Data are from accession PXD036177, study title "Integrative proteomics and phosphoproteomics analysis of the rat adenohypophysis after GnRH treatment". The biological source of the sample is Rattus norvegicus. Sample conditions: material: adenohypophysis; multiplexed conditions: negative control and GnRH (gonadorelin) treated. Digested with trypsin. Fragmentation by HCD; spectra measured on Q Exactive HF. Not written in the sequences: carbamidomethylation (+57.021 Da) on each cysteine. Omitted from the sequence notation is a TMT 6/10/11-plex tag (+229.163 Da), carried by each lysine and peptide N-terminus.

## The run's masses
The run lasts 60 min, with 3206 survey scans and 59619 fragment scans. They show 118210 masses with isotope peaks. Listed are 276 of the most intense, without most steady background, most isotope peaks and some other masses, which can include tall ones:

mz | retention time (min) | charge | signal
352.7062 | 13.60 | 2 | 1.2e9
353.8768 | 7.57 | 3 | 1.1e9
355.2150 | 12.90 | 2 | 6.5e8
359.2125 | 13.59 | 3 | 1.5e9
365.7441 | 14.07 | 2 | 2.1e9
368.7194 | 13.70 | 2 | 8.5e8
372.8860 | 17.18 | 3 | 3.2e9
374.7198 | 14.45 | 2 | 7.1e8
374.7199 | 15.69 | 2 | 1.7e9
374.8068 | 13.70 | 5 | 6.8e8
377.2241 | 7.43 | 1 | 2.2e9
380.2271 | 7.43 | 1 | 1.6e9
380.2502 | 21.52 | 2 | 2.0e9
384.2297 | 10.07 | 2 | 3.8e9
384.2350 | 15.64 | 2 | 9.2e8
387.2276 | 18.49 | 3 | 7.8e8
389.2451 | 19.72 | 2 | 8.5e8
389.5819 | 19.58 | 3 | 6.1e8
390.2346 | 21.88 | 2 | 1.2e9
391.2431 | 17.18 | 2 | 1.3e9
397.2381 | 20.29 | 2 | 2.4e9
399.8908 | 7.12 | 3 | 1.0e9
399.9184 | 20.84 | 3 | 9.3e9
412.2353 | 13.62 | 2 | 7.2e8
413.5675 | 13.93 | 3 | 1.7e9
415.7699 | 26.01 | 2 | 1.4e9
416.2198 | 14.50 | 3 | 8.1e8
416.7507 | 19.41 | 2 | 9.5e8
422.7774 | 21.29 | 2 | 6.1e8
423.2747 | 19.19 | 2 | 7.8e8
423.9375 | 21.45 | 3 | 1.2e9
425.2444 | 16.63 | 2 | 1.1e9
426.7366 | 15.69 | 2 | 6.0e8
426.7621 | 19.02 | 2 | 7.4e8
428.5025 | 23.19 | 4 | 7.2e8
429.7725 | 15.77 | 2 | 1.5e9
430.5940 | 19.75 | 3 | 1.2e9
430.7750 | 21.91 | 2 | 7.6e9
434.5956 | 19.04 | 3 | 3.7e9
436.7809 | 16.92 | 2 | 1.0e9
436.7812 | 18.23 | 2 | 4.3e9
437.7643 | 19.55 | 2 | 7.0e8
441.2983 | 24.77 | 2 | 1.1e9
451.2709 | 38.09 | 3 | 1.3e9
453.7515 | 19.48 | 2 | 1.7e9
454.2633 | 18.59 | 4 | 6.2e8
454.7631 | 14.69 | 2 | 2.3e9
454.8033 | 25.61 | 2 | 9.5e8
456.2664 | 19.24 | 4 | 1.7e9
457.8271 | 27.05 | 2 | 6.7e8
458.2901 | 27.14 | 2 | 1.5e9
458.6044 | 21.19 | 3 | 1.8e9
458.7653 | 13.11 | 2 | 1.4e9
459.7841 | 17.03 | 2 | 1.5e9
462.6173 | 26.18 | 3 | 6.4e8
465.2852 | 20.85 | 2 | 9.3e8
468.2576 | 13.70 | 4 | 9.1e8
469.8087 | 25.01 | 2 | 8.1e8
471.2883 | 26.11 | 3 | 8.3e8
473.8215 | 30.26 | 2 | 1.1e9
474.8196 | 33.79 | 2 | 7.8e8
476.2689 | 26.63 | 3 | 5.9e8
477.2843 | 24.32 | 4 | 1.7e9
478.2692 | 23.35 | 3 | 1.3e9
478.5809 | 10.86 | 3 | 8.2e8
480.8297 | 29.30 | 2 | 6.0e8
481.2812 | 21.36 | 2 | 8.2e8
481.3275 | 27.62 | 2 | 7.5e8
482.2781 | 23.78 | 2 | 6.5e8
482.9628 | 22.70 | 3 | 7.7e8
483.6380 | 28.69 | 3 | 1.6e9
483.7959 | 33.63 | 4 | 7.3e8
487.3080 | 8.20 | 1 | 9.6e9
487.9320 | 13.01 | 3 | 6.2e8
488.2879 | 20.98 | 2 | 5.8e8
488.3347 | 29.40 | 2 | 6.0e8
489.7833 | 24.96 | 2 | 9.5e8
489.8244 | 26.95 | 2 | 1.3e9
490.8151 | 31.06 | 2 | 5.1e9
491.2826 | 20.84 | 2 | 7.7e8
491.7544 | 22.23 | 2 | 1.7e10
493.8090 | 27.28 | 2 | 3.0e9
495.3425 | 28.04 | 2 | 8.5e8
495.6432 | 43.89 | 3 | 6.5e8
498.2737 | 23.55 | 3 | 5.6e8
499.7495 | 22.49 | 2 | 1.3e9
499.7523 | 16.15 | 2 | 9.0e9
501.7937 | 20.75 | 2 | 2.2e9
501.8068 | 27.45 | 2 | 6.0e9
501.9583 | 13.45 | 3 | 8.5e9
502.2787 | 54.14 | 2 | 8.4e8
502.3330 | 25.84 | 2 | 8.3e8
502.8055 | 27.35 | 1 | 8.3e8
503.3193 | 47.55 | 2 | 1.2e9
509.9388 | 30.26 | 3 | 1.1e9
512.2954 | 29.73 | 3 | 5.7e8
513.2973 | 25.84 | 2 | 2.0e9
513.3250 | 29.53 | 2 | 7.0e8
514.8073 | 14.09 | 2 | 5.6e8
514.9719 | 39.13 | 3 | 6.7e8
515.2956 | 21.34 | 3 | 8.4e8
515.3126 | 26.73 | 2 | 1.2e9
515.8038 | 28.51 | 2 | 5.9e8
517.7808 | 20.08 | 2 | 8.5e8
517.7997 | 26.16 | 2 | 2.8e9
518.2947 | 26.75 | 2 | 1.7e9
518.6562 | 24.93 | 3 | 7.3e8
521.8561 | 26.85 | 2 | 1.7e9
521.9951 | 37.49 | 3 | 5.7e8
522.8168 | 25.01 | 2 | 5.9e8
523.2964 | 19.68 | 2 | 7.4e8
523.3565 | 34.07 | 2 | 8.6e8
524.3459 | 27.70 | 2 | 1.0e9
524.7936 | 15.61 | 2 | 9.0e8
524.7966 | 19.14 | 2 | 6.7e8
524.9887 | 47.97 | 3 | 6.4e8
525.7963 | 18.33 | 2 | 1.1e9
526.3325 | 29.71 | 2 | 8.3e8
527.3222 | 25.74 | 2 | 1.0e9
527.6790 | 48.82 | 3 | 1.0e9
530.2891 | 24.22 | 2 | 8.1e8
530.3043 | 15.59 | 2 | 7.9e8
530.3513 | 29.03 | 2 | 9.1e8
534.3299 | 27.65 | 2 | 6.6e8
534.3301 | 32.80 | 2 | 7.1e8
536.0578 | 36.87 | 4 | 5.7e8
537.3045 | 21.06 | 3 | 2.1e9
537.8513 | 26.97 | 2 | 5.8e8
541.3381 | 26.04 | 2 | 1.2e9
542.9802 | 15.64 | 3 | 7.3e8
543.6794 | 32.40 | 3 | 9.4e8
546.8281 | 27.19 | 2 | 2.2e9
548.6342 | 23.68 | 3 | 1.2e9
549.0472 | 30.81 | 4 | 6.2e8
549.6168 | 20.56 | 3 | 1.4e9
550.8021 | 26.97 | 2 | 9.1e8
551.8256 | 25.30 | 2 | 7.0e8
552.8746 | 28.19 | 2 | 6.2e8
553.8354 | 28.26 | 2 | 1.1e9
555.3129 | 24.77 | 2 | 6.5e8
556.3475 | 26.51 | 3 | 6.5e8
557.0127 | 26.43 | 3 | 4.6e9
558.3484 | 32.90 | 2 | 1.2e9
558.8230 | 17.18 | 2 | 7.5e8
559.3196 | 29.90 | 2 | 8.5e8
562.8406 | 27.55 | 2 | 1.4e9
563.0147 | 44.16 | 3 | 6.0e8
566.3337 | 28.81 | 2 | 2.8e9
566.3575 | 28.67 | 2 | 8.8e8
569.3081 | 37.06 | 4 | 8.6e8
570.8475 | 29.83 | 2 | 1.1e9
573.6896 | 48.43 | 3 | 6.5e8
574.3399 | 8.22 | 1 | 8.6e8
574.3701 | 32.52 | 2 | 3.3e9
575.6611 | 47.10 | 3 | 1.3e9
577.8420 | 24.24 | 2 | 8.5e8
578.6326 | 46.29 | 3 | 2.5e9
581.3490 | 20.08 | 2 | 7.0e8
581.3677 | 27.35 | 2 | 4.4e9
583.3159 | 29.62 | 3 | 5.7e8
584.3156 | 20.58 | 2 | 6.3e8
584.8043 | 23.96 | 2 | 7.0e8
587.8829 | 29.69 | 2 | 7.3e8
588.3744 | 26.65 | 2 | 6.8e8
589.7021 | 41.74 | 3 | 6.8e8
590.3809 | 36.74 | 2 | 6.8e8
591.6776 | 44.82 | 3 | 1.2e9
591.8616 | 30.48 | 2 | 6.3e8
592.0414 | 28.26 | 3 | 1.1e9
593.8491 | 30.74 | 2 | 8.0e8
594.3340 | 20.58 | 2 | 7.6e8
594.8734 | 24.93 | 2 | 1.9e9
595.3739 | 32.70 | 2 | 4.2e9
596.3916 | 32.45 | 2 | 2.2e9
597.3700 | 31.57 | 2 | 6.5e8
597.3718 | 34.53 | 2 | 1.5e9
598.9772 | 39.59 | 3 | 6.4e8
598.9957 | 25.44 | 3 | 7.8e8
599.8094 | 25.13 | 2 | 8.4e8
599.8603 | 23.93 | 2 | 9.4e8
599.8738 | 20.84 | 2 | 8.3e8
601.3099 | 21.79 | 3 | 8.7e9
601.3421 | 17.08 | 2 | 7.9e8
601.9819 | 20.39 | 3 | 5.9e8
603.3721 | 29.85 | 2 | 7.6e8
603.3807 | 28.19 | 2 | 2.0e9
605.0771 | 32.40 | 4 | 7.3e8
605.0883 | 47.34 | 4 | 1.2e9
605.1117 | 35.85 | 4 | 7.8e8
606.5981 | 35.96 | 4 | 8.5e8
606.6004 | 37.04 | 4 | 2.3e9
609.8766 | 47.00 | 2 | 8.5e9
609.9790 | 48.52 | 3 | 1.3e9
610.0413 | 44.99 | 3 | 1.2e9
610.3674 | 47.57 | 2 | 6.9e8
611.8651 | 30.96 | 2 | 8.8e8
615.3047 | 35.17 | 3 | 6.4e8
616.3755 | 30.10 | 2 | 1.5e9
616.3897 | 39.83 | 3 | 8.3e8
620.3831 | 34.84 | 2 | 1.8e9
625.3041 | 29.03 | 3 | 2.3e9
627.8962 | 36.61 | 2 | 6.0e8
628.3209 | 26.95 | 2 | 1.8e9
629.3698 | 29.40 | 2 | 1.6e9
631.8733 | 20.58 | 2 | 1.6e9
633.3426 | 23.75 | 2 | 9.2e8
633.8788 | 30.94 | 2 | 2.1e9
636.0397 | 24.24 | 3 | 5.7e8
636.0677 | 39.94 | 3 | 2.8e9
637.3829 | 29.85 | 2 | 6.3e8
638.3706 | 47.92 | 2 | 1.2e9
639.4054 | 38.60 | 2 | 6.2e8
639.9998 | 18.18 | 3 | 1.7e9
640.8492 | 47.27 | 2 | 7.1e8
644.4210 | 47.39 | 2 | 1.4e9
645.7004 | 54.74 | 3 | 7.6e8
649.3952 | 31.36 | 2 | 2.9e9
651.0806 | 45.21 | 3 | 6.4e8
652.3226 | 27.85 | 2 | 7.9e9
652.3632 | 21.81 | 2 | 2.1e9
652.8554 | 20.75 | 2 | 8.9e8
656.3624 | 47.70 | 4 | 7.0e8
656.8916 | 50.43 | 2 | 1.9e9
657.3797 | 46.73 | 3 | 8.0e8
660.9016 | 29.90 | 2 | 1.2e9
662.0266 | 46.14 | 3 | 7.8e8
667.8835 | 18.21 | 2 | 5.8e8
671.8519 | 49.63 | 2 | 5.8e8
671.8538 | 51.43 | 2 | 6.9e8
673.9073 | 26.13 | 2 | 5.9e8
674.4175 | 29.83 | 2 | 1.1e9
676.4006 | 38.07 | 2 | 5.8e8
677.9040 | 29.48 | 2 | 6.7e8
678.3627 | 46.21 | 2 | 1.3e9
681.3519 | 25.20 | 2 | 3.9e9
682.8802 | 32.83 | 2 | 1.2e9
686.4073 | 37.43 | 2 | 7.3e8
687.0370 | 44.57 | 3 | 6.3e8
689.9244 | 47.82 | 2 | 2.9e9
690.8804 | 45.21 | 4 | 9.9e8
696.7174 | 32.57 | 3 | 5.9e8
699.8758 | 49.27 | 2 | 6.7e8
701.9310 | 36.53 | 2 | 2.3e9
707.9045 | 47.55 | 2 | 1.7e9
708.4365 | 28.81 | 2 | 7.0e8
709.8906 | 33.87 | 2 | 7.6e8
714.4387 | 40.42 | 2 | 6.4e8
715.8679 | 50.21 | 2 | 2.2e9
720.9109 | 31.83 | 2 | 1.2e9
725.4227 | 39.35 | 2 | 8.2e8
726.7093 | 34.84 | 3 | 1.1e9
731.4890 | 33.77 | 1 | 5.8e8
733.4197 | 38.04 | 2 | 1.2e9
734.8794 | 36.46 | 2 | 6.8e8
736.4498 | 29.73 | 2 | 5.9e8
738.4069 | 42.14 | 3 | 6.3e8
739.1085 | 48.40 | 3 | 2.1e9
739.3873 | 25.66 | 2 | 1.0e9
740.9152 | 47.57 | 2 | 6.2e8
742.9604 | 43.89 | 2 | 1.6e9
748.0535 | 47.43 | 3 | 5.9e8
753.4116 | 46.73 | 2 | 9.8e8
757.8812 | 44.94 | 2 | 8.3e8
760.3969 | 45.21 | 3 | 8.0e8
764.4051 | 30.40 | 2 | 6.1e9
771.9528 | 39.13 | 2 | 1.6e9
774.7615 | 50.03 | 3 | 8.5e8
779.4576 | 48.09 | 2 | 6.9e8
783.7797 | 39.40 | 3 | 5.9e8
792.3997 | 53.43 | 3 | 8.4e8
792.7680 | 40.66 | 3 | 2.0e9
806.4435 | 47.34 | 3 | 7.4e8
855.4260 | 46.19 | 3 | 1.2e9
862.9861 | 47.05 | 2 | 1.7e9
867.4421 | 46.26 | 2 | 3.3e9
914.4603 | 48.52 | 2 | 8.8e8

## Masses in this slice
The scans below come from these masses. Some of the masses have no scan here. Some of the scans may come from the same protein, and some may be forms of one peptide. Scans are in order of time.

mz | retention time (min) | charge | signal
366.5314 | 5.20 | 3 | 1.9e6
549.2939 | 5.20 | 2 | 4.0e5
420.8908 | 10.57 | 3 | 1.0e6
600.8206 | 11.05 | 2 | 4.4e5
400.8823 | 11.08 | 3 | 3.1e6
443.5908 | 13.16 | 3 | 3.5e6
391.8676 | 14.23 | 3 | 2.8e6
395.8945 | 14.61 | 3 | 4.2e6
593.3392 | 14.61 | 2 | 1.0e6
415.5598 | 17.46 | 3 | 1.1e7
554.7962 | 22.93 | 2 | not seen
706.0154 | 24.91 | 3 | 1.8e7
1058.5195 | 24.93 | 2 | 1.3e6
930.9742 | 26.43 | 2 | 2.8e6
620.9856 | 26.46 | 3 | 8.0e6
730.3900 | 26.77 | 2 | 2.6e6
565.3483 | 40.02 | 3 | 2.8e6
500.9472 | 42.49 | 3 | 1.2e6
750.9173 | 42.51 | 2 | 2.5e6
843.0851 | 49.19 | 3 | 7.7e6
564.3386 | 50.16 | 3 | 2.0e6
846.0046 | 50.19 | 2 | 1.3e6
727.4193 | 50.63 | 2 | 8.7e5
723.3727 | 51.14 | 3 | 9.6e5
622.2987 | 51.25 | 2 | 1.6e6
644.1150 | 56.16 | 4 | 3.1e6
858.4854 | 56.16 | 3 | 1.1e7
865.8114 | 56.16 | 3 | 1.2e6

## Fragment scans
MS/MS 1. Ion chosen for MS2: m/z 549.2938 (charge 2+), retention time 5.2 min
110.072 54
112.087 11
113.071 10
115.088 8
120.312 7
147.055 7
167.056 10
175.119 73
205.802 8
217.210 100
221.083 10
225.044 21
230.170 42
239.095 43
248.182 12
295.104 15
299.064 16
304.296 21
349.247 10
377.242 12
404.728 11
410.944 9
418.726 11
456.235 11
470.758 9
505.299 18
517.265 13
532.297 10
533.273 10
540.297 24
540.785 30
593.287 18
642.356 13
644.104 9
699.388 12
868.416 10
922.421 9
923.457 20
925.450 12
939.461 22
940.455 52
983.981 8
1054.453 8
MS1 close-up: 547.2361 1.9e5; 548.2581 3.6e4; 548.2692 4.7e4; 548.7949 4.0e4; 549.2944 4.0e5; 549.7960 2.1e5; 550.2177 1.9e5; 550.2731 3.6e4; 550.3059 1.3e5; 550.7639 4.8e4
Peaks accounted for: 175.119 is y1+, 456.235 is y4+, 593.287 is y5+, 377.242 is b1+, 505.299 is b2+, 642.356 is b3+, 699.388 is b4+, 418.726 is b5++, 923.457 is b6+, 349.247 is a1+, 540.297 is precursor-H2O++, 540.785 is precursor-NH3++, 110.072 is imm. H, 112.087 is imm. R-NH3, 230.170 is whole tag
Assignment: FQHGHSR
Certainty: very high
Other candidates: n/a
Source protein: Leukocyte receptor cluster member 8 (Leng8, A0A0G2K0W4)

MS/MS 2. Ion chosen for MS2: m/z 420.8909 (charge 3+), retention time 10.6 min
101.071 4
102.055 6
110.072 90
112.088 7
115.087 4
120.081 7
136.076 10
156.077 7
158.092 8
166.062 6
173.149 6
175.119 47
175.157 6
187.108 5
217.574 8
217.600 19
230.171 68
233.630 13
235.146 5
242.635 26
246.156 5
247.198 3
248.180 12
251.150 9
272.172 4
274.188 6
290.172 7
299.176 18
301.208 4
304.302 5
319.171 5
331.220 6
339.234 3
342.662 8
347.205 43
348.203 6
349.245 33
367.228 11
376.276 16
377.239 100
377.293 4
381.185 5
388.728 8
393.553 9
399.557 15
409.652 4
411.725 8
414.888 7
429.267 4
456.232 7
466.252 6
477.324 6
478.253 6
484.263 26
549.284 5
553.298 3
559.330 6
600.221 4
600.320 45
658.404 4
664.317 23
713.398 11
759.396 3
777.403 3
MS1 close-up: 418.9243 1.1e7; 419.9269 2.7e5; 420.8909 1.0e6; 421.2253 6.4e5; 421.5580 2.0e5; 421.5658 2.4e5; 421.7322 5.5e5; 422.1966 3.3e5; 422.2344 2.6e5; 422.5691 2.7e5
Peaks accounted for: 175.119 is y1+, 246.156 is y2+, 347.205 is y3+, 484.263 is y4+, 242.635 is y4++, 299.176 is y5++, 331.220 is b1+, 478.253 is b2+, 664.317 is b4+, 777.403 is b5+, 158.092 is y1-NH3+, 466.252 is y4-H2O+, 233.630 is y4-H2O++, 290.172 is y5-H2O++, 600.320 is b4-CH4SO+, 759.396 is b5-H2O+, 399.557 is precursor-CH4SO+++, 414.888 is precursor-H2O+++, 110.072 is imm. H, 112.088 is imm. R-NH3, 230.171 is whole tag
Assignment: TM(ox)ADLHTAR
Certainty: very high
Other candidates: n/a
Source protein: Tax1-binding protein 1 homolog (Tax1bp1, Q66HA4)

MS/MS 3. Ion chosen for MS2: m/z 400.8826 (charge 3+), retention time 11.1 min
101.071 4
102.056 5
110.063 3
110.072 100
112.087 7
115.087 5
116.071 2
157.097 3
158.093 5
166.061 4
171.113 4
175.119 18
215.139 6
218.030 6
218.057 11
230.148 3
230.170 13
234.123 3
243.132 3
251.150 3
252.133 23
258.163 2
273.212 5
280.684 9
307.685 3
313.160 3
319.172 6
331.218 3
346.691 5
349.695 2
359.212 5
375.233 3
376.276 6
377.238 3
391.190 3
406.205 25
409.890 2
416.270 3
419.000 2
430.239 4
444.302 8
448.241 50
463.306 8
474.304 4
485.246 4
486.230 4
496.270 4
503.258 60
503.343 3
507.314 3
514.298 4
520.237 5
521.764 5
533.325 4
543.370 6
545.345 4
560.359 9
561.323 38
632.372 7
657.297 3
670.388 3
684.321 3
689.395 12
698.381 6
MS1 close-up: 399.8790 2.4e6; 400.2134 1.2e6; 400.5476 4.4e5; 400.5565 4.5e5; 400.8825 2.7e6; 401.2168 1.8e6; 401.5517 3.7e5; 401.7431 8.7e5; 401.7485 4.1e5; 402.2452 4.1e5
Peaks accounted for: 175.119 is y1+, 319.172 is y3+, 406.205 is y4+, 503.258 is y5+, 252.133 is y5++, 448.241 is b1+, 561.323 is b2+, 698.381 is b3+, 349.695 is b3++, 158.093 is y1-NH3+, 486.230 is y5-NH3+, 533.325 is a2+, 670.388 is a3+, 251.150 is int. IH, 110.072 is imm. H, 112.087 is imm. R-NH3, 230.170 is whole tag
Assignment: W(diox)IHPSSGR
Certainty: high
Other candidates: n/a
Source protein: Adenylate kinase 4, mitochondrial (Ak4, Q9WUS0)

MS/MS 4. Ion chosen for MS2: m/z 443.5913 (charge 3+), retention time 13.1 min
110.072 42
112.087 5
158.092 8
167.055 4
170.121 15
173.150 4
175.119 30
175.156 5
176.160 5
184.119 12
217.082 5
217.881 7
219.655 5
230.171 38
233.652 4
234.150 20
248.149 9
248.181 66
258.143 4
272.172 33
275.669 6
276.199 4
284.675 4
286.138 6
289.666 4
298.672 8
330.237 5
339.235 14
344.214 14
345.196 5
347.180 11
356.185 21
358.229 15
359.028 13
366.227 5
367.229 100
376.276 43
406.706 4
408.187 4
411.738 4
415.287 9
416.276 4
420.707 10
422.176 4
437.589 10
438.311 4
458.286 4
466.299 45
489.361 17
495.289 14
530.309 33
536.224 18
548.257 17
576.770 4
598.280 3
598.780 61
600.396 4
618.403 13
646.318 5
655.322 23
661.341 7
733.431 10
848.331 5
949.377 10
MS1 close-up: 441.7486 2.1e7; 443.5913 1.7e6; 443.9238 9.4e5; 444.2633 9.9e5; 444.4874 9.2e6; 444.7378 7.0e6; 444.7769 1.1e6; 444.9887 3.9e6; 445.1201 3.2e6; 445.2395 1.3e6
Peaks accounted for: 376.276 is y1+, 489.361 is y2+, 618.403 is y3+, 733.431 is y4+, 358.229 is b1+, 495.289 is b2+, 248.149 is b2++, 298.672 is b3++, 356.185 is b4++, 420.707 is b5++, 600.396 is y3-H2O+, 289.666 is b3-H2O++, 347.180 is b4-H2O++, 330.237 is a1+, 437.589 is precursor-H2O+++, 110.072 is imm. H, 230.171 is whole tag
Assignment: QHTDEIK
Certainty: very high
Other candidates: n/a
Source protein: Multimerin 2 (Mmrn2, A0A8I6GHU7)

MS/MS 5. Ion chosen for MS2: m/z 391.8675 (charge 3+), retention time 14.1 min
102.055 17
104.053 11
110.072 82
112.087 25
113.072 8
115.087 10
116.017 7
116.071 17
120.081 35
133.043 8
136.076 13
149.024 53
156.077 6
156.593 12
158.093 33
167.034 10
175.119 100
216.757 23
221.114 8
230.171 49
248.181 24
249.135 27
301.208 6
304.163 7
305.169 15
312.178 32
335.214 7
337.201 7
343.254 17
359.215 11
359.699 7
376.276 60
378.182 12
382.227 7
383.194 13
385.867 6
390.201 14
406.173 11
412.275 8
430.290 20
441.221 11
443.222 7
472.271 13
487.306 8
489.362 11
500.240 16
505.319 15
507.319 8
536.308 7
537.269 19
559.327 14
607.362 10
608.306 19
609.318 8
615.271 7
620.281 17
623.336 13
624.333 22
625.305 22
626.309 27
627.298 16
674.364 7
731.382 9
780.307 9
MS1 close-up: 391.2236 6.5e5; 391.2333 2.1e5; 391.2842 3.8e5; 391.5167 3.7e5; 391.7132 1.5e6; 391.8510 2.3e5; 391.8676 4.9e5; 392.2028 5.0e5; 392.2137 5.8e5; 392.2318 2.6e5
Peaks accounted for: 175.119 is y1+, 312.178 is y2+, 156.593 is y2++, 443.222 is y3+, 500.240 is y4+, 615.271 is y5+, 343.254 is b1+, 430.290 is b2+, 559.327 is b3+, 674.364 is b4+, 731.382 is b5+, 158.093 is y1-NH3+, 412.275 is b2-H2O+, 385.867 is precursor-H2O+++, 102.055 is imm. E, 104.053 is imm. M, 110.072 is imm. H, 112.087 is imm. R-NH3, 230.171 is whole tag
Assignment: ISEDGMHR
Certainty: very high
Other candidates: n/a
Source protein: ETS variant transcription factor 6 (Etv6, F7FKU1)

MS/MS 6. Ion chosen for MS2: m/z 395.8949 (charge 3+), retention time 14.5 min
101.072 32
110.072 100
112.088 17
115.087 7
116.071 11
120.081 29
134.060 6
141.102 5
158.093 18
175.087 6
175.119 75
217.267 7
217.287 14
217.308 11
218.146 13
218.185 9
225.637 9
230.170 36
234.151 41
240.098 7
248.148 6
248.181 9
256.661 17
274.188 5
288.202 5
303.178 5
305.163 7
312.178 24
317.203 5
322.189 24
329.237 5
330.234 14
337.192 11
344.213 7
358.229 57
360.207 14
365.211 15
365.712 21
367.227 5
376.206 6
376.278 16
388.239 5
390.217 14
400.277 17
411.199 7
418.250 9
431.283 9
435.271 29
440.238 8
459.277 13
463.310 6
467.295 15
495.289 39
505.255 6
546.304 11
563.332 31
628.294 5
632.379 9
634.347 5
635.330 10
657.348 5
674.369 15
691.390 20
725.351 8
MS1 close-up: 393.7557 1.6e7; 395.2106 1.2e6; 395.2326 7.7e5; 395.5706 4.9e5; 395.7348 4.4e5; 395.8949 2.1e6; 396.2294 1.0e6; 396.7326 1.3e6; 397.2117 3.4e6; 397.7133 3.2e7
Peaks accounted for: 175.119 is y1+, 322.189 is y2+, 435.271 is y3+, 563.332 is y4+, 691.390 is y5+, 358.229 is b1+, 495.289 is b2+, 248.148 is b2++, 312.178 is b3++, 376.206 is b4++, 158.093 is y1-NH3+, 305.163 is y2-NH3+, 418.250 is y3-NH3+, 546.304 is y4-NH3+, 674.369 is y5-NH3+, 330.234 is a1+, 467.295 is a2+, 390.217 is precursor-NH3+++, 101.072 is imm. Q, 110.072 is imm. H, 112.088 is imm. R-NH3, 120.081 is imm. F, 230.170 is whole tag
Assignment: QHQQLFR
Certainty: very high
Other candidates: n/a
Source protein: Multimerin 2 (Mmrn2, A0A8I6GHU7)

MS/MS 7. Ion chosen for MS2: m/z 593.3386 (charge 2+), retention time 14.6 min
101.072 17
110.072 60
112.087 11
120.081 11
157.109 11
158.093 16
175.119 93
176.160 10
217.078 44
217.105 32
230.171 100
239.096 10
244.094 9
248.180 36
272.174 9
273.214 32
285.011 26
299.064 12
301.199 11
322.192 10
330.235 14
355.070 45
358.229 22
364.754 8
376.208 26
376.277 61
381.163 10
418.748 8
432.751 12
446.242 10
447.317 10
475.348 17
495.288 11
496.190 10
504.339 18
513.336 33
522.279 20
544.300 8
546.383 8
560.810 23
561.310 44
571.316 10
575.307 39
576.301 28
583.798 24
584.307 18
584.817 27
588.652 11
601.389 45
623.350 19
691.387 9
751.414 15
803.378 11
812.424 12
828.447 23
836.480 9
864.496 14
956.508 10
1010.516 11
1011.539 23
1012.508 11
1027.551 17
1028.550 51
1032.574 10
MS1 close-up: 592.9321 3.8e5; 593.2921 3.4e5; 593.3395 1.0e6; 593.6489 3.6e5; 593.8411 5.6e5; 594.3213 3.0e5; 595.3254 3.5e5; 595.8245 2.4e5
The same neutral mass as scan 6, in a different charge state and at about the same time. Shared peaks include scan 6's b1+, b2+, b4++, y1+, y2+ and y5+.
Peaks accounted for: 175.119 is y1+, 322.192 is y2+, 691.387 is y5+, 828.447 is y6+, 358.229 is b1+, 495.288 is b2+, 623.350 is b3+, 751.414 is b4+, 376.208 is b4++, 864.496 is b5+, 432.751 is b5++, 1011.539 is b6+, 157.109 is y1-H2O+, 158.093 is y1-NH3+, 330.235 is a1+, 584.817 is precursor-NH3++, 101.072 is imm. Q, 110.072 is imm. H, 112.087 is imm. R-NH3, 120.081 is imm. F, 230.171 is whole tag
Assignment: QHQQLFR
Certainty: very high
Other candidates: n/a
Source protein: Multimerin 2 (Mmrn2, A0A8I6GHU7)

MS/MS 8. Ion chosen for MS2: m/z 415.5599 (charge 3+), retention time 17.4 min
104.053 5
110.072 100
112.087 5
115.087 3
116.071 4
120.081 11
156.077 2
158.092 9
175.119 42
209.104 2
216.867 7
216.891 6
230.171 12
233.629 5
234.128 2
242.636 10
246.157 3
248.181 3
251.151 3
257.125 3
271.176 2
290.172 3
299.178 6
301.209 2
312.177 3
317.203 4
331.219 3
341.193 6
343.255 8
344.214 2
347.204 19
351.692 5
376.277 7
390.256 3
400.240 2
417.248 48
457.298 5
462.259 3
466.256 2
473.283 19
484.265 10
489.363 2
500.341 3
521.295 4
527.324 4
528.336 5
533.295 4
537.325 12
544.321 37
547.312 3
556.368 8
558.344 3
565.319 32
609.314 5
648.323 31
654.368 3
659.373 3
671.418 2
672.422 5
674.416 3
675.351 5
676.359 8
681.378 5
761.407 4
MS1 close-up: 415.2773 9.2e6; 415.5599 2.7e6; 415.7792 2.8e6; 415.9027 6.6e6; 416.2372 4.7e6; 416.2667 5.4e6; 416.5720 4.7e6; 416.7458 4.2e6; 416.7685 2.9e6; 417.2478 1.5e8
Compared with scan 2, the neutral mass is about 15.99 Da lighter. The peaks in common include scan 2's b1+, y1+, y2+, y3+, y4+, y4++ and y5++. Moved by the same mass: scan 2's b2+ to 462.259, b4+ to 648.323, b5+ to 761.407.
Peaks accounted for: 175.119 is y1+, 246.157 is y2+, 347.204 is y3+, 484.265 is y4+, 242.636 is y4++, 299.178 is y5++, 331.219 is b1+, 462.259 is b2+, 533.295 is b3+, 648.323 is b4+, 761.407 is b5+, 158.092 is y1-NH3+, 466.256 is y4-H2O+, 233.629 is y4-H2O++, 290.172 is y5-H2O++, 251.151 is int. LH, 104.053 is imm. M, 110.072 is imm. H, 112.087 is imm. R-NH3, 230.171 is whole tag, 234.128 is y4-H2O++ M+1
Assignment: TMADLHTAR
Certainty: very high
Other candidates: n/a
Source protein: Tax1-binding protein 1 homolog (Tax1bp1, Q66HA4)

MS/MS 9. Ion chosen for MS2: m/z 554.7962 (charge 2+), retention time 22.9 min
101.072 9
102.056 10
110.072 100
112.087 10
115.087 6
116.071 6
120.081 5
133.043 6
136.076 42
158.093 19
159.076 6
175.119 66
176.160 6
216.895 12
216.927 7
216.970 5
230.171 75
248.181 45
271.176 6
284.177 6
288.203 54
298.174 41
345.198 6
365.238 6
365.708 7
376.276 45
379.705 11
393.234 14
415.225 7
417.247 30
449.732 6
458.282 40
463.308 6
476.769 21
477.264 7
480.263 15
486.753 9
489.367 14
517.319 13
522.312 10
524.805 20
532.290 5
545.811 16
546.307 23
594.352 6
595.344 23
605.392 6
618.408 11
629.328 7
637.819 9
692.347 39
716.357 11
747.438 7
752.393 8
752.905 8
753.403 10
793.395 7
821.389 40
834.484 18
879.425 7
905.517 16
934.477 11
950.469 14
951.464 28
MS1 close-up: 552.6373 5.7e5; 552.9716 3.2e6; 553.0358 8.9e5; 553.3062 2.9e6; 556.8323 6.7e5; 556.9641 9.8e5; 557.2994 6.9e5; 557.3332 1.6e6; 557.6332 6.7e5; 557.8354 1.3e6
Peaks accounted for: 175.119 is y1+, 288.203 is y2+, 417.247 is y3+, 629.328 is y5+, 716.357 is y6+, 393.234 is b1+, 480.263 is b2+, 692.347 is b4+, 821.389 is b5+, 934.477 is b6+, 158.093 is y1-NH3+, 271.176 is y2-NH3+, 365.238 is a1+, 793.395 is a5+, 102.056 is imm. E, 112.087 is imm. R-NH3, 136.076 is imm. Y, 230.171 is whole tag
Assignment: YSPDELR
Certainty: high
Other candidates: n/a
Source protein: PHD finger protein 10 (Phf10, Q4V7A6)

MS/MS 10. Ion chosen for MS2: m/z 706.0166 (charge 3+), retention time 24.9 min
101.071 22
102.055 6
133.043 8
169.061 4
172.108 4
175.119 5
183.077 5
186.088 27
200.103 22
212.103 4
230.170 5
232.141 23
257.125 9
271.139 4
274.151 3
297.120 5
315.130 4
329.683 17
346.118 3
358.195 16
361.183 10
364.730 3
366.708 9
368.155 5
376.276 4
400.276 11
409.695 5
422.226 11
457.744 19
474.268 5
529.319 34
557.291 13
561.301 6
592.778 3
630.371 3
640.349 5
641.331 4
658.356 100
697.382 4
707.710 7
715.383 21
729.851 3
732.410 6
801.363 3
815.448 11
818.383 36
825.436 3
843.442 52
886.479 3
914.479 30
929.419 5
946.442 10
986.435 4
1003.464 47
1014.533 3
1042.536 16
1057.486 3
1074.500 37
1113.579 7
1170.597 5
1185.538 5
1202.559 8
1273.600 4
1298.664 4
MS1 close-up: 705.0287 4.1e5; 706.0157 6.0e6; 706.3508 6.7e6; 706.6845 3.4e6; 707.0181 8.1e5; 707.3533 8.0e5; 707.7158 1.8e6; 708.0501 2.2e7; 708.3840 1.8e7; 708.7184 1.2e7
Peaks accounted for: 175.119 is y1+, 232.141 is y2+, 361.183 is y3+, 474.268 is y4+, 561.301 is y5+, 329.683 is y6++, 818.383 is y7+, 409.695 is y7++, 946.442 is y8+, 1003.464 is y9+, 1074.500 is y10+, 1202.559 is y11+, 1273.600 is y12+, 400.276 is b2+, 529.319 is b3+, 658.356 is b4+, 715.383 is b5+, 843.442 is b6+, 914.479 is b7+, 1042.536 is b8+, 1113.579 is b9+, 1170.597 is b10+, 1298.664 is b11+, 641.331 is y6-NH3+, 801.363 is y7-NH3+, 929.419 is y8-NH3+, 986.435 is y9-NH3+, 1185.538 is y11-NH3+, 592.778 is y11-H2O++, 640.349 is b4-H2O+, 825.436 is b6-H2O+, 630.371 is a4+, 815.448 is a6+, 886.479 is a7+, 172.108 is int. QA-CO, 186.088 is int. GQ, 200.103 is int. QA, 257.125 is int. GQA, 271.139 is int. AQA, 297.120 is int. EGQ-H2O, 315.130 is int. EGQ, 346.118 is int. GQC, 101.071 is imm. Q, 102.055 is imm. E, 133.043 is imm. C(cam), 230.170 is whole tag
Assignment: GLEEGQAQAGQCPSLEGR
Certainty: very high
Other candidates: n/a
Source protein: Elastin microfibril interfacer 1 (Emilin1, A0A8I6AGS7)

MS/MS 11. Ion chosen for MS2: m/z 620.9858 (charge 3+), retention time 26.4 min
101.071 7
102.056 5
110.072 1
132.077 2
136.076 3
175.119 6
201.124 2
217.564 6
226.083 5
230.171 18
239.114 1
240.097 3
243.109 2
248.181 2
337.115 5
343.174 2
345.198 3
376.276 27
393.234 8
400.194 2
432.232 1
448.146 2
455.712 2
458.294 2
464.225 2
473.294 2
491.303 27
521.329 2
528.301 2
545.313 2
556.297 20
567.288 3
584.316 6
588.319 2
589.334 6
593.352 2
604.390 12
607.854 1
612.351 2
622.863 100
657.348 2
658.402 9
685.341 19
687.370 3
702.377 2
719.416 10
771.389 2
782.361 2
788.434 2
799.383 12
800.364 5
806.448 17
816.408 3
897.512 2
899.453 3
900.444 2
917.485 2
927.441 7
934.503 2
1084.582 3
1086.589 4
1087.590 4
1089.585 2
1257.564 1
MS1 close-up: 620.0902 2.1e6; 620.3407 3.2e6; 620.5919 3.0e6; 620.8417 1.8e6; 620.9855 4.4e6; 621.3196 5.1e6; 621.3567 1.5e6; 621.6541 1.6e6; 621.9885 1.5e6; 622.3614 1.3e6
Peaks accounted for: 376.276 is y1+, 491.303 is y2+, 604.390 is y3+, 719.416 is y4+, 806.448 is y5+, 934.503 is y6+, 393.234 is b1+, 556.297 is b2+, 685.341 is b3+, 799.383 is b4+, 927.441 is b5+, 1257.564 is b8+, 473.294 is y2-H2O+, 788.434 is y5-H2O+, 917.485 is y6-NH3+, 782.361 is b4-NH3+, 528.301 is a2+, 657.348 is a3+, 771.389 is a4+, 899.453 is a5+, 243.109 is int. NQ, 101.071 is imm. Q, 102.056 is imm. E, 136.076 is imm. Y, 230.171 is whole tag
Assignment: YYENQQSDLDK
Certainty: very high
Other candidates: n/a
Source protein: Malic enzyme (Me3, A0A0G2K4C6)

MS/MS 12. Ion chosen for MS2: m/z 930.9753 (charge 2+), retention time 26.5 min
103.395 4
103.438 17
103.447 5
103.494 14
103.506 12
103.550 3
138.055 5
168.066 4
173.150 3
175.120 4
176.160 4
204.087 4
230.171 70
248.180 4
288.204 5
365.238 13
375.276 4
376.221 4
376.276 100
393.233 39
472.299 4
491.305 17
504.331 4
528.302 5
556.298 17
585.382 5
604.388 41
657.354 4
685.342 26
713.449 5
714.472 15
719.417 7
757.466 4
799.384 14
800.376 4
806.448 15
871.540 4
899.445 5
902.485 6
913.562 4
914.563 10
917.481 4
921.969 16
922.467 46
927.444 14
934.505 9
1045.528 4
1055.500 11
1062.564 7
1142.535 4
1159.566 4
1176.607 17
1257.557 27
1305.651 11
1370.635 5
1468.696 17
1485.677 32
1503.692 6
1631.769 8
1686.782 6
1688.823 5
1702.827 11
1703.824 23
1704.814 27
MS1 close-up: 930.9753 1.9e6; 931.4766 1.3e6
Same neutral mass as scan 11, in a different charge state and at about the same time. Shared peaks include that scan's b5+, b8+, y1+, y2+, y3+, y4+, y5+ and y6+.
Peaks accounted for: 376.276 is y1+, 491.305 is y2+, 604.388 is y3+, 719.417 is y4+, 806.448 is y5+, 934.505 is y6+, 1062.564 is y7+, 1176.607 is y8+, 1305.651 is y9+, 393.233 is b1+, 556.298 is b2+, 685.342 is b3+, 799.384 is b4+, 927.444 is b5+, 1055.500 is b6+, 1142.535 is b7+, 1257.557 is b8+, 1370.635 is b9+, 1485.677 is b10+, 917.481 is y6-NH3+, 1045.528 is y7-NH3+, 365.238 is a1+, 528.302 is a2+, 899.445 is a5+, 921.969 is precursor-H2O++, 922.467 is precursor-NH3++, 230.171 is whole tag
Assignment: YYENQQSDLDK
Certainty: very high
Other candidates: n/a
Source protein: Malic enzyme (Me3, A0A0G2K4C6)

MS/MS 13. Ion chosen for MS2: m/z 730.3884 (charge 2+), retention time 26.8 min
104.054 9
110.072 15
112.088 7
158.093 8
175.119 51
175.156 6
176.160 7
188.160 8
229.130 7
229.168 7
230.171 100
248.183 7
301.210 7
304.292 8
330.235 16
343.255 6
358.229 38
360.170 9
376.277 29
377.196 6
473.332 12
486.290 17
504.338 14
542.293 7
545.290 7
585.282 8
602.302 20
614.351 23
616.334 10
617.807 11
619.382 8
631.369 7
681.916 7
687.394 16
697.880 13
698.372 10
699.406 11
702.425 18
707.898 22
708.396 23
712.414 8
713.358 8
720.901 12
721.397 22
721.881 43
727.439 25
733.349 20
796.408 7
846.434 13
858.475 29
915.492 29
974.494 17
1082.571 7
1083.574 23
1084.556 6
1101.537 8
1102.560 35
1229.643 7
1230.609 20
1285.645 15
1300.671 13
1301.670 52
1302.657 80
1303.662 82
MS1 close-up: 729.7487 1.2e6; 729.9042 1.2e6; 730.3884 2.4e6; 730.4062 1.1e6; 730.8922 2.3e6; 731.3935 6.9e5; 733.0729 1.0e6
Peaks accounted for: 175.119 is y1+, 377.196 is y3+, 545.290 is y5+, 602.302 is y6+, 733.349 is y7+, 846.434 is y8+, 974.494 is y9+, 1102.560 is y10+, 358.229 is b1+, 486.290 is b2+, 614.351 is b3+, 727.439 is b4+, 858.475 is b5+, 915.492 is b6+, 1083.574 is b8+, 1285.645 is b10+, 158.093 is y1-NH3+, 229.130 is y2-NH3+, 360.170 is y3-NH3+, 585.282 is y6-NH3+, 330.235 is a1+, 721.397 is precursor-H2O++, 721.881 is precursor-NH3++, 104.054 is imm. M, 112.088 is imm. R-NH3, 230.171 is whole tag
Assignment: QQQLMGPAMAR
Certainty: very high
Other candidates: n/a
Source protein: Elastin microfibril interfacer 1 (Emilin1, A0A8I6AGS7)

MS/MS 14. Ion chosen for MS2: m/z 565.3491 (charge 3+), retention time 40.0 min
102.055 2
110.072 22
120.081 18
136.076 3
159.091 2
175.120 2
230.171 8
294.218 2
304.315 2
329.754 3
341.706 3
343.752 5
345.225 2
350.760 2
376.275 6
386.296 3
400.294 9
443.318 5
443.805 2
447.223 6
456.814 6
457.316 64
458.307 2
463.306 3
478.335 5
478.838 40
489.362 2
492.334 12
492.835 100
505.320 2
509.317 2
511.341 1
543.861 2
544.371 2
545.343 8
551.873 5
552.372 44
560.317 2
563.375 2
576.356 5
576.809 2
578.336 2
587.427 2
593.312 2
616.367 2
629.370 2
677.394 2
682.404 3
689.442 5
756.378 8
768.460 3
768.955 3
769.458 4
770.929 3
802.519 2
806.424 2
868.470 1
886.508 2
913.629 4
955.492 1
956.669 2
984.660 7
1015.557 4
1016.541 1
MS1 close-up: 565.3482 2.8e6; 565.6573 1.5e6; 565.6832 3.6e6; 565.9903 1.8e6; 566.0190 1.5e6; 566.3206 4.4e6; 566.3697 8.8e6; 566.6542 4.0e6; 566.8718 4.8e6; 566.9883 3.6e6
Peaks accounted for: 376.275 is y1+, 463.306 is y2+, 578.336 is y3+, 677.394 is y4+, 587.427 is b1+, 294.218 is b1++, 350.760 is b2++, 443.805 is b3++, 509.317 is b4++, 616.367 is b6++, 560.317 is y3-H2O+, 159.091 is imm. W, 230.171 is whole tag
Assignment: KIWMVDSK
Certainty: high
Other candidates: n/a
Source protein: Malic enzyme (Me3, A0A0G2K4C6)

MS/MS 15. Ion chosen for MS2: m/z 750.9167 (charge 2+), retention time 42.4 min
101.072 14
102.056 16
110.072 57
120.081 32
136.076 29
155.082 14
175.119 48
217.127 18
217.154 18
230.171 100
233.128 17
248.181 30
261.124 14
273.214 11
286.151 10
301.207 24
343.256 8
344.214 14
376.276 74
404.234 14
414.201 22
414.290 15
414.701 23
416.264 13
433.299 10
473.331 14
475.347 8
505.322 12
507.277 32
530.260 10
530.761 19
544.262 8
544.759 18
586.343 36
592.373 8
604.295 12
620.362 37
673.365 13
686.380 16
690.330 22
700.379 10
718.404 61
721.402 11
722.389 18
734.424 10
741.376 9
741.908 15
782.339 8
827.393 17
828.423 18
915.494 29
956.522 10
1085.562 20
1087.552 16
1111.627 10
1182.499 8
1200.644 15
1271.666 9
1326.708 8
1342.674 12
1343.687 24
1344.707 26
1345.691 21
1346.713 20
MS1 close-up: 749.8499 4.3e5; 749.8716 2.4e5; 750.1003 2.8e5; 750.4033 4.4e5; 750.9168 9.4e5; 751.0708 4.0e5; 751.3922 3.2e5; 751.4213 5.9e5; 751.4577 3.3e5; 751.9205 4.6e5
Peaks accounted for: 175.119 is y1+, 416.264 is y3+, 673.365 is y5+, 915.494 is y7+, 1087.552 is y9+, 544.262 is y9++, 1200.644 is y10+, 301.207 is b1+, 414.290 is b2+, 586.343 is b4+, 956.522 is b7+, 1085.562 is b8+, 1326.708 is b10+, 286.151 is y2-NH3+, 273.214 is a1+, 741.908 is precursor-H2O++, 101.072 is imm. Q, 102.056 is imm. E, 230.171 is whole tag
Assignment: ALGDLEQEIQR
Certainty: very high
Other candidates: n/a
Source protein: Multimerin 2 (Mmrn2, A0A8I6GHU7)

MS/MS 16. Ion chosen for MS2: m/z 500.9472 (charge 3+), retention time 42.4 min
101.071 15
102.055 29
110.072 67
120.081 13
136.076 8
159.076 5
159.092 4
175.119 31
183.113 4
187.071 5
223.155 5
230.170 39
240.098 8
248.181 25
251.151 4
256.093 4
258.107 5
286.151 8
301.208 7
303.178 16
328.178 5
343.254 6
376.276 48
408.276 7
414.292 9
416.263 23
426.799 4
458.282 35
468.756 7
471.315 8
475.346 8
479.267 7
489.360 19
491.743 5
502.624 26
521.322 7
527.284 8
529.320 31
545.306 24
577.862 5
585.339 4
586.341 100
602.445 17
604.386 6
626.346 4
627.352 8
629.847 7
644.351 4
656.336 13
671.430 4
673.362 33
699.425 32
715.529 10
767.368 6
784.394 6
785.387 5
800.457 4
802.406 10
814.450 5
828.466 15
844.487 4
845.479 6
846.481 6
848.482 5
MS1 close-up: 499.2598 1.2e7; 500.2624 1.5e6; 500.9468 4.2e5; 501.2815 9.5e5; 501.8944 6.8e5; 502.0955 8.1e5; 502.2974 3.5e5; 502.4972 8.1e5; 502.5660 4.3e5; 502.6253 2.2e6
Same neutral mass as scan 15, in a different charge state and at about the same time. The peaks in common include scan 15's b1+, b2+, b4+, y1+, y3+ and y5+.
Peaks accounted for: 175.119 is y1+, 303.178 is y2+, 416.263 is y3+, 545.306 is y4+, 673.362 is y5+, 802.406 is y6+, 301.208 is b1+, 414.292 is b2+, 471.315 is b3+, 586.341 is b4+, 699.425 is b5+, 828.466 is b6+, 286.151 is y2-NH3+, 656.336 is y5-NH3+, 328.178 is y5-H2O++, 784.394 is y6-H2O+, 785.387 is y6-NH3+, 671.430 is a5+, 101.071 is imm. Q, 102.055 is imm. E, 230.170 is whole tag
Assignment: ALGDLEQEIQR
Certainty: very high
Other candidates: n/a
Source protein: Multimerin 2 (Mmrn2, A0A8I6GHU7)

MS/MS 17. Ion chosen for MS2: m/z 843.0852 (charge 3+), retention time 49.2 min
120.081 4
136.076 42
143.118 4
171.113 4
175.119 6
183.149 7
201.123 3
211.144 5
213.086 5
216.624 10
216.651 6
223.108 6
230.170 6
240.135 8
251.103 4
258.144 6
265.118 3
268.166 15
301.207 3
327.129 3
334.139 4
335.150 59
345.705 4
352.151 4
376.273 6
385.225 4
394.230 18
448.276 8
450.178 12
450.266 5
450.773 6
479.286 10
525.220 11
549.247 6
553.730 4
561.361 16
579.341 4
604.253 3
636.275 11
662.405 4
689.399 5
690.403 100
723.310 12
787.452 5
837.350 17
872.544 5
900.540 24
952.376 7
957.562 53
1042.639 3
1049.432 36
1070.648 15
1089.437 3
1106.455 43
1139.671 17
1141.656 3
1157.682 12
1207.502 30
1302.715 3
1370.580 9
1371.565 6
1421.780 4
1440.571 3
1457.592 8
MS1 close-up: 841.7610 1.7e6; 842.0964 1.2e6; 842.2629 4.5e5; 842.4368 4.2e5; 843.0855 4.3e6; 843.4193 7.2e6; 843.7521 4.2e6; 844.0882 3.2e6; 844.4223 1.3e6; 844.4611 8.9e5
Peaks accounted for: 175.119 is y1+, 335.150 is y2+, 450.178 is y3+, 549.247 is y4+, 636.275 is y5+, 723.310 is y6+, 837.350 is y7+, 952.376 is y8+, 1049.432 is y9+, 525.220 is y9++, 1106.455 is y10+, 553.730 is y10++, 1207.502 is y11+, 604.253 is y11++, 1457.592 is y13+, 301.207 is b1+, 448.276 is b2+, 561.361 is b3+, 690.403 is b4+, 787.452 is b5+, 900.540 is b6+, 957.562 is b7+, 1070.648 is b8+, 1157.682 is b9+, 1421.780 is b11+, 1089.437 is y10-NH3+, 1440.571 is y13-NH3+, 1139.671 is b9-H2O+, 662.405 is a4+, 872.544 is a6+, 143.118 is int. LG-CO, 171.113 is int. LG, 183.149 is int. PL-CO, 201.123 is int. LS, 211.144 is int. PL, 213.086 is int. PD, 223.108 is int. SY-CO, 240.135 is int. GLS-H2O, 251.103 is int. SY, 258.144 is int. GLS, 265.118 is int. YT, 268.166 is int. PLG, 327.129 is int. PDN, 334.139 is int. SYT-H2O, 352.151 is int. SYT, 120.081 is imm. F, 136.076 is imm. Y, 230.170 is whole tag
Assignment: AFLEPLGLSYTGPDNSSVDCR
Certainty: very high
Other candidates: n/a
Source protein: Leukocyte receptor cluster member 8 (Leng8, A0A0G2K0W4)

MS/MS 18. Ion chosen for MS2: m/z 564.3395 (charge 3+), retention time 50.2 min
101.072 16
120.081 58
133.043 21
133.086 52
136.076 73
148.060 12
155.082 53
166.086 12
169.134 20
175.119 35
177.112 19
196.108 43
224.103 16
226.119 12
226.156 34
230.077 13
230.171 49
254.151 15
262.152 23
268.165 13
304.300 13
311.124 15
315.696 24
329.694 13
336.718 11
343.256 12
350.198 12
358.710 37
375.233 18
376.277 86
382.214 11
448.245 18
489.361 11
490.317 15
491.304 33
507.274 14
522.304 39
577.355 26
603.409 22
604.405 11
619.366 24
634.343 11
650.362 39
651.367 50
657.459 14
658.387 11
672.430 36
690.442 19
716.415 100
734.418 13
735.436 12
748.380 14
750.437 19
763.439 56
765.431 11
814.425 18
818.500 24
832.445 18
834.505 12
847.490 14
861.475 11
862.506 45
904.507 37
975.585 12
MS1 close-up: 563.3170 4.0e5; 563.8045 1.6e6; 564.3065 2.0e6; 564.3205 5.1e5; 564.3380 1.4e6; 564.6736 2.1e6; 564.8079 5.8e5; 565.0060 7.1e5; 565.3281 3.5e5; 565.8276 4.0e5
Peaks accounted for: 376.277 is y1+, 491.304 is y2+, 619.366 is y3+, 716.415 is y4+, 358.710 is y4++, 343.256 is b1+, 490.317 is b2+, 603.409 is b3+, 763.439 is b4+, 862.506 is b5+, 975.585 is b6+, 350.198 is y4-NH3++, 101.072 is imm. Q, 120.081 is imm. F, 133.043 is imm. C(cam), 230.171 is whole tag
Assignment: LFLCVLPQDK
Certainty: very high
Other candidates: n/a
Source protein: TBC1 domain family member 5 (Tbc1d5, A0A0G2K712)

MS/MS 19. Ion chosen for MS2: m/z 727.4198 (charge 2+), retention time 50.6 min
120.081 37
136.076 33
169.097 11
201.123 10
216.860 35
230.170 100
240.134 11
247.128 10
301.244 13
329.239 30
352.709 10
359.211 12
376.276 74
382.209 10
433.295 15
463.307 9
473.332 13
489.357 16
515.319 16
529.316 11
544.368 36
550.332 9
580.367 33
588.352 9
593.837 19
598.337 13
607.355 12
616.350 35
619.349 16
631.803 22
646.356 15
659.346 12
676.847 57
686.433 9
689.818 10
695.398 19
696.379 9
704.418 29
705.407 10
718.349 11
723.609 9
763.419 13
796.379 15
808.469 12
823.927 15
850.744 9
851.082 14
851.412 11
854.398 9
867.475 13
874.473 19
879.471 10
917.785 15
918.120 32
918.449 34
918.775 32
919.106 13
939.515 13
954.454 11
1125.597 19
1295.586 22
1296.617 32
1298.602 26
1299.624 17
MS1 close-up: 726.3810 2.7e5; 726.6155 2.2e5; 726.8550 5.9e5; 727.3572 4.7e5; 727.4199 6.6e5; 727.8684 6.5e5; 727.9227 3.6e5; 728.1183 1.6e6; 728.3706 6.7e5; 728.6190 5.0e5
Peaks accounted for: 376.276 is y1+, 433.295 is y2+, 580.367 is y3+, 695.398 is y4+, 808.469 is y5+, 939.515 is y6+, 1125.597 is y7+, 329.239 is b1+, 515.319 is b2+, 646.356 is b3+, 874.473 is b5+, 301.244 is a1+, 120.081 is imm. F, 230.170 is whole tag
Assignment: VWMIDFGK
Certainty: very high
Other candidates: n/a
Source protein: Inositol-trisphosphate 3-kinase B (Itpkb, P42335) (or a close relative)

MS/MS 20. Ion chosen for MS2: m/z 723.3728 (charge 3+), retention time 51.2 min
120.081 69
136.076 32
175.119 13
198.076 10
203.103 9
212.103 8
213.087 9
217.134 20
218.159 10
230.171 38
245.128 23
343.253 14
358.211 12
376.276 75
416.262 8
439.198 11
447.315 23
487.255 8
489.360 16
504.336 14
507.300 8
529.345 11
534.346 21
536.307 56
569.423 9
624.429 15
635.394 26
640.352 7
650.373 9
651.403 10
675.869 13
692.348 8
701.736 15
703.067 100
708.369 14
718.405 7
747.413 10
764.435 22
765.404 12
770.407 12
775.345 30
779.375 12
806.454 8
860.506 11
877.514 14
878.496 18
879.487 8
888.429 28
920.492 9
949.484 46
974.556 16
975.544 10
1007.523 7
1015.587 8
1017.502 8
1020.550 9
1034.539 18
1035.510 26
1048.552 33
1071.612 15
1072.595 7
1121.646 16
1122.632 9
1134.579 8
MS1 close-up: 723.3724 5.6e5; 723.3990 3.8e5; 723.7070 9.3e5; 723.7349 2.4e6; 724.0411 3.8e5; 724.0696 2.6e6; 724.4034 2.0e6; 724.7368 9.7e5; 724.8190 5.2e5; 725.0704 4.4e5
Peaks accounted for: 175.119 is y1+, 416.262 is y4+, 529.345 is y5+, 806.454 is y7+, 920.492 is y8+, 1034.539 is y9+, 775.345 is b4+, 888.429 is b5+, 1035.510 is b6+, 1134.579 is b7+, 120.081 is imm. F, 136.076 is imm. Y, 230.171 is whole tag
Assignment: EWDDLFVNNNYLAAVR
Certainty: very high
Other candidates: n/a
Source protein: TBC1 domain family member 5 (Tbc1d5, A0A0G2K712)
Further peaks fit a co-eluting peptide: EFADSLGVPFLETSAK (3+), giving 376.276 is y1+, 447.315 is y2+, 534.346 is y3+, 635.394 is y4+, 692.348 is b4+, 764.435 is y5+, 779.375 is b5+, 877.514 is y6+, 949.484 is b7+, 1048.552 is b8+, 1121.646 is y8+

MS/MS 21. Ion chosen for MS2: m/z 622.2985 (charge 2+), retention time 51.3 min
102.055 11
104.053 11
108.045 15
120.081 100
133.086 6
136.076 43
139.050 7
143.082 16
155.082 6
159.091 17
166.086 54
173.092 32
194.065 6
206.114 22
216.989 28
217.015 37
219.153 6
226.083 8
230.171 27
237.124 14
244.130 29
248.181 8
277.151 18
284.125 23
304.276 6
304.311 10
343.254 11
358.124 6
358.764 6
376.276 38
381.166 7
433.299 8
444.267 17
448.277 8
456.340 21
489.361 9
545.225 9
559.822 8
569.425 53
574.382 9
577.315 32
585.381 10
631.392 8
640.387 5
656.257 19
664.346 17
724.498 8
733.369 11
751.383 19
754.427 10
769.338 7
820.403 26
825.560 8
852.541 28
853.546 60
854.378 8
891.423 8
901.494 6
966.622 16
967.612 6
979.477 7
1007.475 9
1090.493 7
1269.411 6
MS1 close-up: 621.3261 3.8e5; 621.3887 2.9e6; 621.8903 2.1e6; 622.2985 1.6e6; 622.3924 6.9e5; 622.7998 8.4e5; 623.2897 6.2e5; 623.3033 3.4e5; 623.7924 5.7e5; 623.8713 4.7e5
Peaks accounted for: 343.254 is b1+, 577.315 is b3+, 664.346 is b4+, 102.055 is imm. E, 104.053 is imm. M, 230.171 is whole tag
Assignment: LM(ox)SSM(ox)EER
Certainty: high
Other candidates: n/a
Source protein: Elastin microfibril interfacer 1 (Emilin1, A0A8I6AGS7)

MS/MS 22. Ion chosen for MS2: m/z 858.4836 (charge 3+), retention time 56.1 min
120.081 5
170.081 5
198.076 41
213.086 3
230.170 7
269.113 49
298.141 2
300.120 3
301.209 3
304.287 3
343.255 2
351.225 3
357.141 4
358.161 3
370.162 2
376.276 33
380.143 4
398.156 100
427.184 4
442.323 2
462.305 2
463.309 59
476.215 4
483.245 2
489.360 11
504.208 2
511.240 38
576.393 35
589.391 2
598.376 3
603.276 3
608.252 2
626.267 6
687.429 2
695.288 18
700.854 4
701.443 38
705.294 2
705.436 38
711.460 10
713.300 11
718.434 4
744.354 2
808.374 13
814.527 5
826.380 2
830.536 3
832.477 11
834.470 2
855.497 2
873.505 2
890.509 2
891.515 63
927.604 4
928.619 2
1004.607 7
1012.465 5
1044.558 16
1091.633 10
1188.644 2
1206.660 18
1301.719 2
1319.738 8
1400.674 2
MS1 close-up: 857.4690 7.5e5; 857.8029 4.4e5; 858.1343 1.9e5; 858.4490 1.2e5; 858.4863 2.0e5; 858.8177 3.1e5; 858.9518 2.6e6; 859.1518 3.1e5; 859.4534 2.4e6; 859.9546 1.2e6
Peaks accounted for: 376.276 is y1+, 489.360 is y2+, 701.443 is y4+, 351.225 is y4++, 814.527 is y5+, 927.604 is y6+, 343.255 is b1+, 442.323 is b2+, 589.391 is b3+, 718.434 is b4+, 832.477 is b5+, 1044.558 is b7+, 120.081 is imm. F, 230.170 is whole tag
Assignment: IVFENPDPSDGFVLIPDLK
Certainty: very high
Other candidates: n/a
Source protein: m7GpppX diphosphatase (Dcps, Q8K4F7)

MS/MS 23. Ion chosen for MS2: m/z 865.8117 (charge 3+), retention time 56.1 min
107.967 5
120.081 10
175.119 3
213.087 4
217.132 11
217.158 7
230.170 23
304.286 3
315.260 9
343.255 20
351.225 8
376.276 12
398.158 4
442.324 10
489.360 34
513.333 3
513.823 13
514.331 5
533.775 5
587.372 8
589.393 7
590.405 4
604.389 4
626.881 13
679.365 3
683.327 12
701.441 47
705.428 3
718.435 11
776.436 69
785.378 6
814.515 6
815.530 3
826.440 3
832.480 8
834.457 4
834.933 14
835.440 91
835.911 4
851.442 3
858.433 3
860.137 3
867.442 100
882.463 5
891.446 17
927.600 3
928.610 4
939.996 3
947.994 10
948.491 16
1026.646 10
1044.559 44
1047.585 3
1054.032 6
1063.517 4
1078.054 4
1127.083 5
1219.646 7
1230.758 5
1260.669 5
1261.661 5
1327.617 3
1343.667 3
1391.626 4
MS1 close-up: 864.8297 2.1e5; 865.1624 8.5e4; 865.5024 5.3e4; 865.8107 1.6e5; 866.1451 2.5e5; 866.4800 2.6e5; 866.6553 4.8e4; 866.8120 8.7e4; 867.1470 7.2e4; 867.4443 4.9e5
Peaks accounted for: no ion series assigned
Assignment: no reliable match

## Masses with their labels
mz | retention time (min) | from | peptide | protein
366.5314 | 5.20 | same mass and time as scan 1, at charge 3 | FQHGHSR | Leng8
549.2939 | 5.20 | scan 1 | FQHGHSR | Leng8
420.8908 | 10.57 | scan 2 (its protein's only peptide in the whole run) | TM(ox)ADLHTAR | Tax1bp1 (rests on one peptide)
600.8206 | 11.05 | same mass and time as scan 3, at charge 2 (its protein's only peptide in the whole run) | W(diox)IHPSSGR | Ak4 (rests on one peptide)
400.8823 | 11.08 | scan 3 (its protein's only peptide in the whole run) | W(diox)IHPSSGR | Ak4 (rests on one peptide)
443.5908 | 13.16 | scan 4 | QHTDEIK | Mmrn2
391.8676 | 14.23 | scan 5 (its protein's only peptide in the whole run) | ISEDGMHR | Etv6 (rests on one peptide)
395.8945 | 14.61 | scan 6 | QHQQLFR | Mmrn2
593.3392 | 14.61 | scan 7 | QHQQLFR | Mmrn2
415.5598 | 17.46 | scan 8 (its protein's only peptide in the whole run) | TMADLHTAR | Tax1bp1 (rests on one peptide)
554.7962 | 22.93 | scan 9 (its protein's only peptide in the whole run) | YSPDELR | Phf10 (rests on one peptide)
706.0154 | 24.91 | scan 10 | GLEEGQAQAGQCPSLEGR | Emilin1
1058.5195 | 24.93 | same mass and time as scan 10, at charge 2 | GLEEGQAQAGQCPSLEGR | Emilin1
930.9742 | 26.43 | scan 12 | YYENQQSDLDK | Me3
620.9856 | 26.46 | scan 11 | YYENQQSDLDK | Me3
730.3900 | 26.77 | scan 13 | QQQLMGPAMAR | Emilin1
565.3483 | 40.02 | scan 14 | KIWMVDSK | Me3
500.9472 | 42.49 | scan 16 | ALGDLEQEIQR | Mmrn2
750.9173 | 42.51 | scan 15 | ALGDLEQEIQR | Mmrn2
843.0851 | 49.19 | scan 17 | AFLEPLGLSYTGPDNSSVDCR | Leng8
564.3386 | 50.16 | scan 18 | LFLCVLPQDK | Tbc1d5
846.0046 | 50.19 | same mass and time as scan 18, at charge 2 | LFLCVLPQDK | Tbc1d5
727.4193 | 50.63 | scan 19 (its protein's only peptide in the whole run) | VWMIDFGK | Itpkb (or a close relative) (rests on one peptide)
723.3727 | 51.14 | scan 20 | EWDDLFVNNNYLAAVR | Tbc1d5
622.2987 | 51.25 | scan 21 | LM(ox)SSM(ox)EER | Emilin1
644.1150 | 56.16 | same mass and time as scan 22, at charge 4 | IVFENPDPSDGFVLIPDLK | Dcps
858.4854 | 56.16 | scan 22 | IVFENPDPSDGFVLIPDLK | Dcps
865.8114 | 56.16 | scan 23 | unassigned | -

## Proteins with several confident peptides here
- Scans 1 and 17: 2 peptides of Leukocyte receptor cluster member 8 (Leng8, A0A0G2K0W4). These scans cover residues 534-540 and 789-809 of its 818 residues.
- Scans 4, 6, 7, 15 and 16: 3 peptides of Multimerin 2 (Mmrn2, A0A8I6GHU7). These scans cover residues 499-505, 788-798 and 836-842 of its 1030 residues.
- Scans 10, 13 and 21: 3 peptides of Elastin microfibril interfacer 1 (Emilin1, A0A8I6AGS7). These scans cover residues 377-395 and 757-774 of its 1064 residues.
- Scans 11, 12 and 14: 2 peptides of Malic enzyme (Me3, A0A0G2K4C6). These scans cover residues 96-106 and 419-426 of its 658 residues.
- Scans 18 and 20: 2 peptides of TBC1 domain family member 5 (Tbc1d5, A0A0G2K712). These scans cover residues 58-73 and 93-102 of its 827 residues.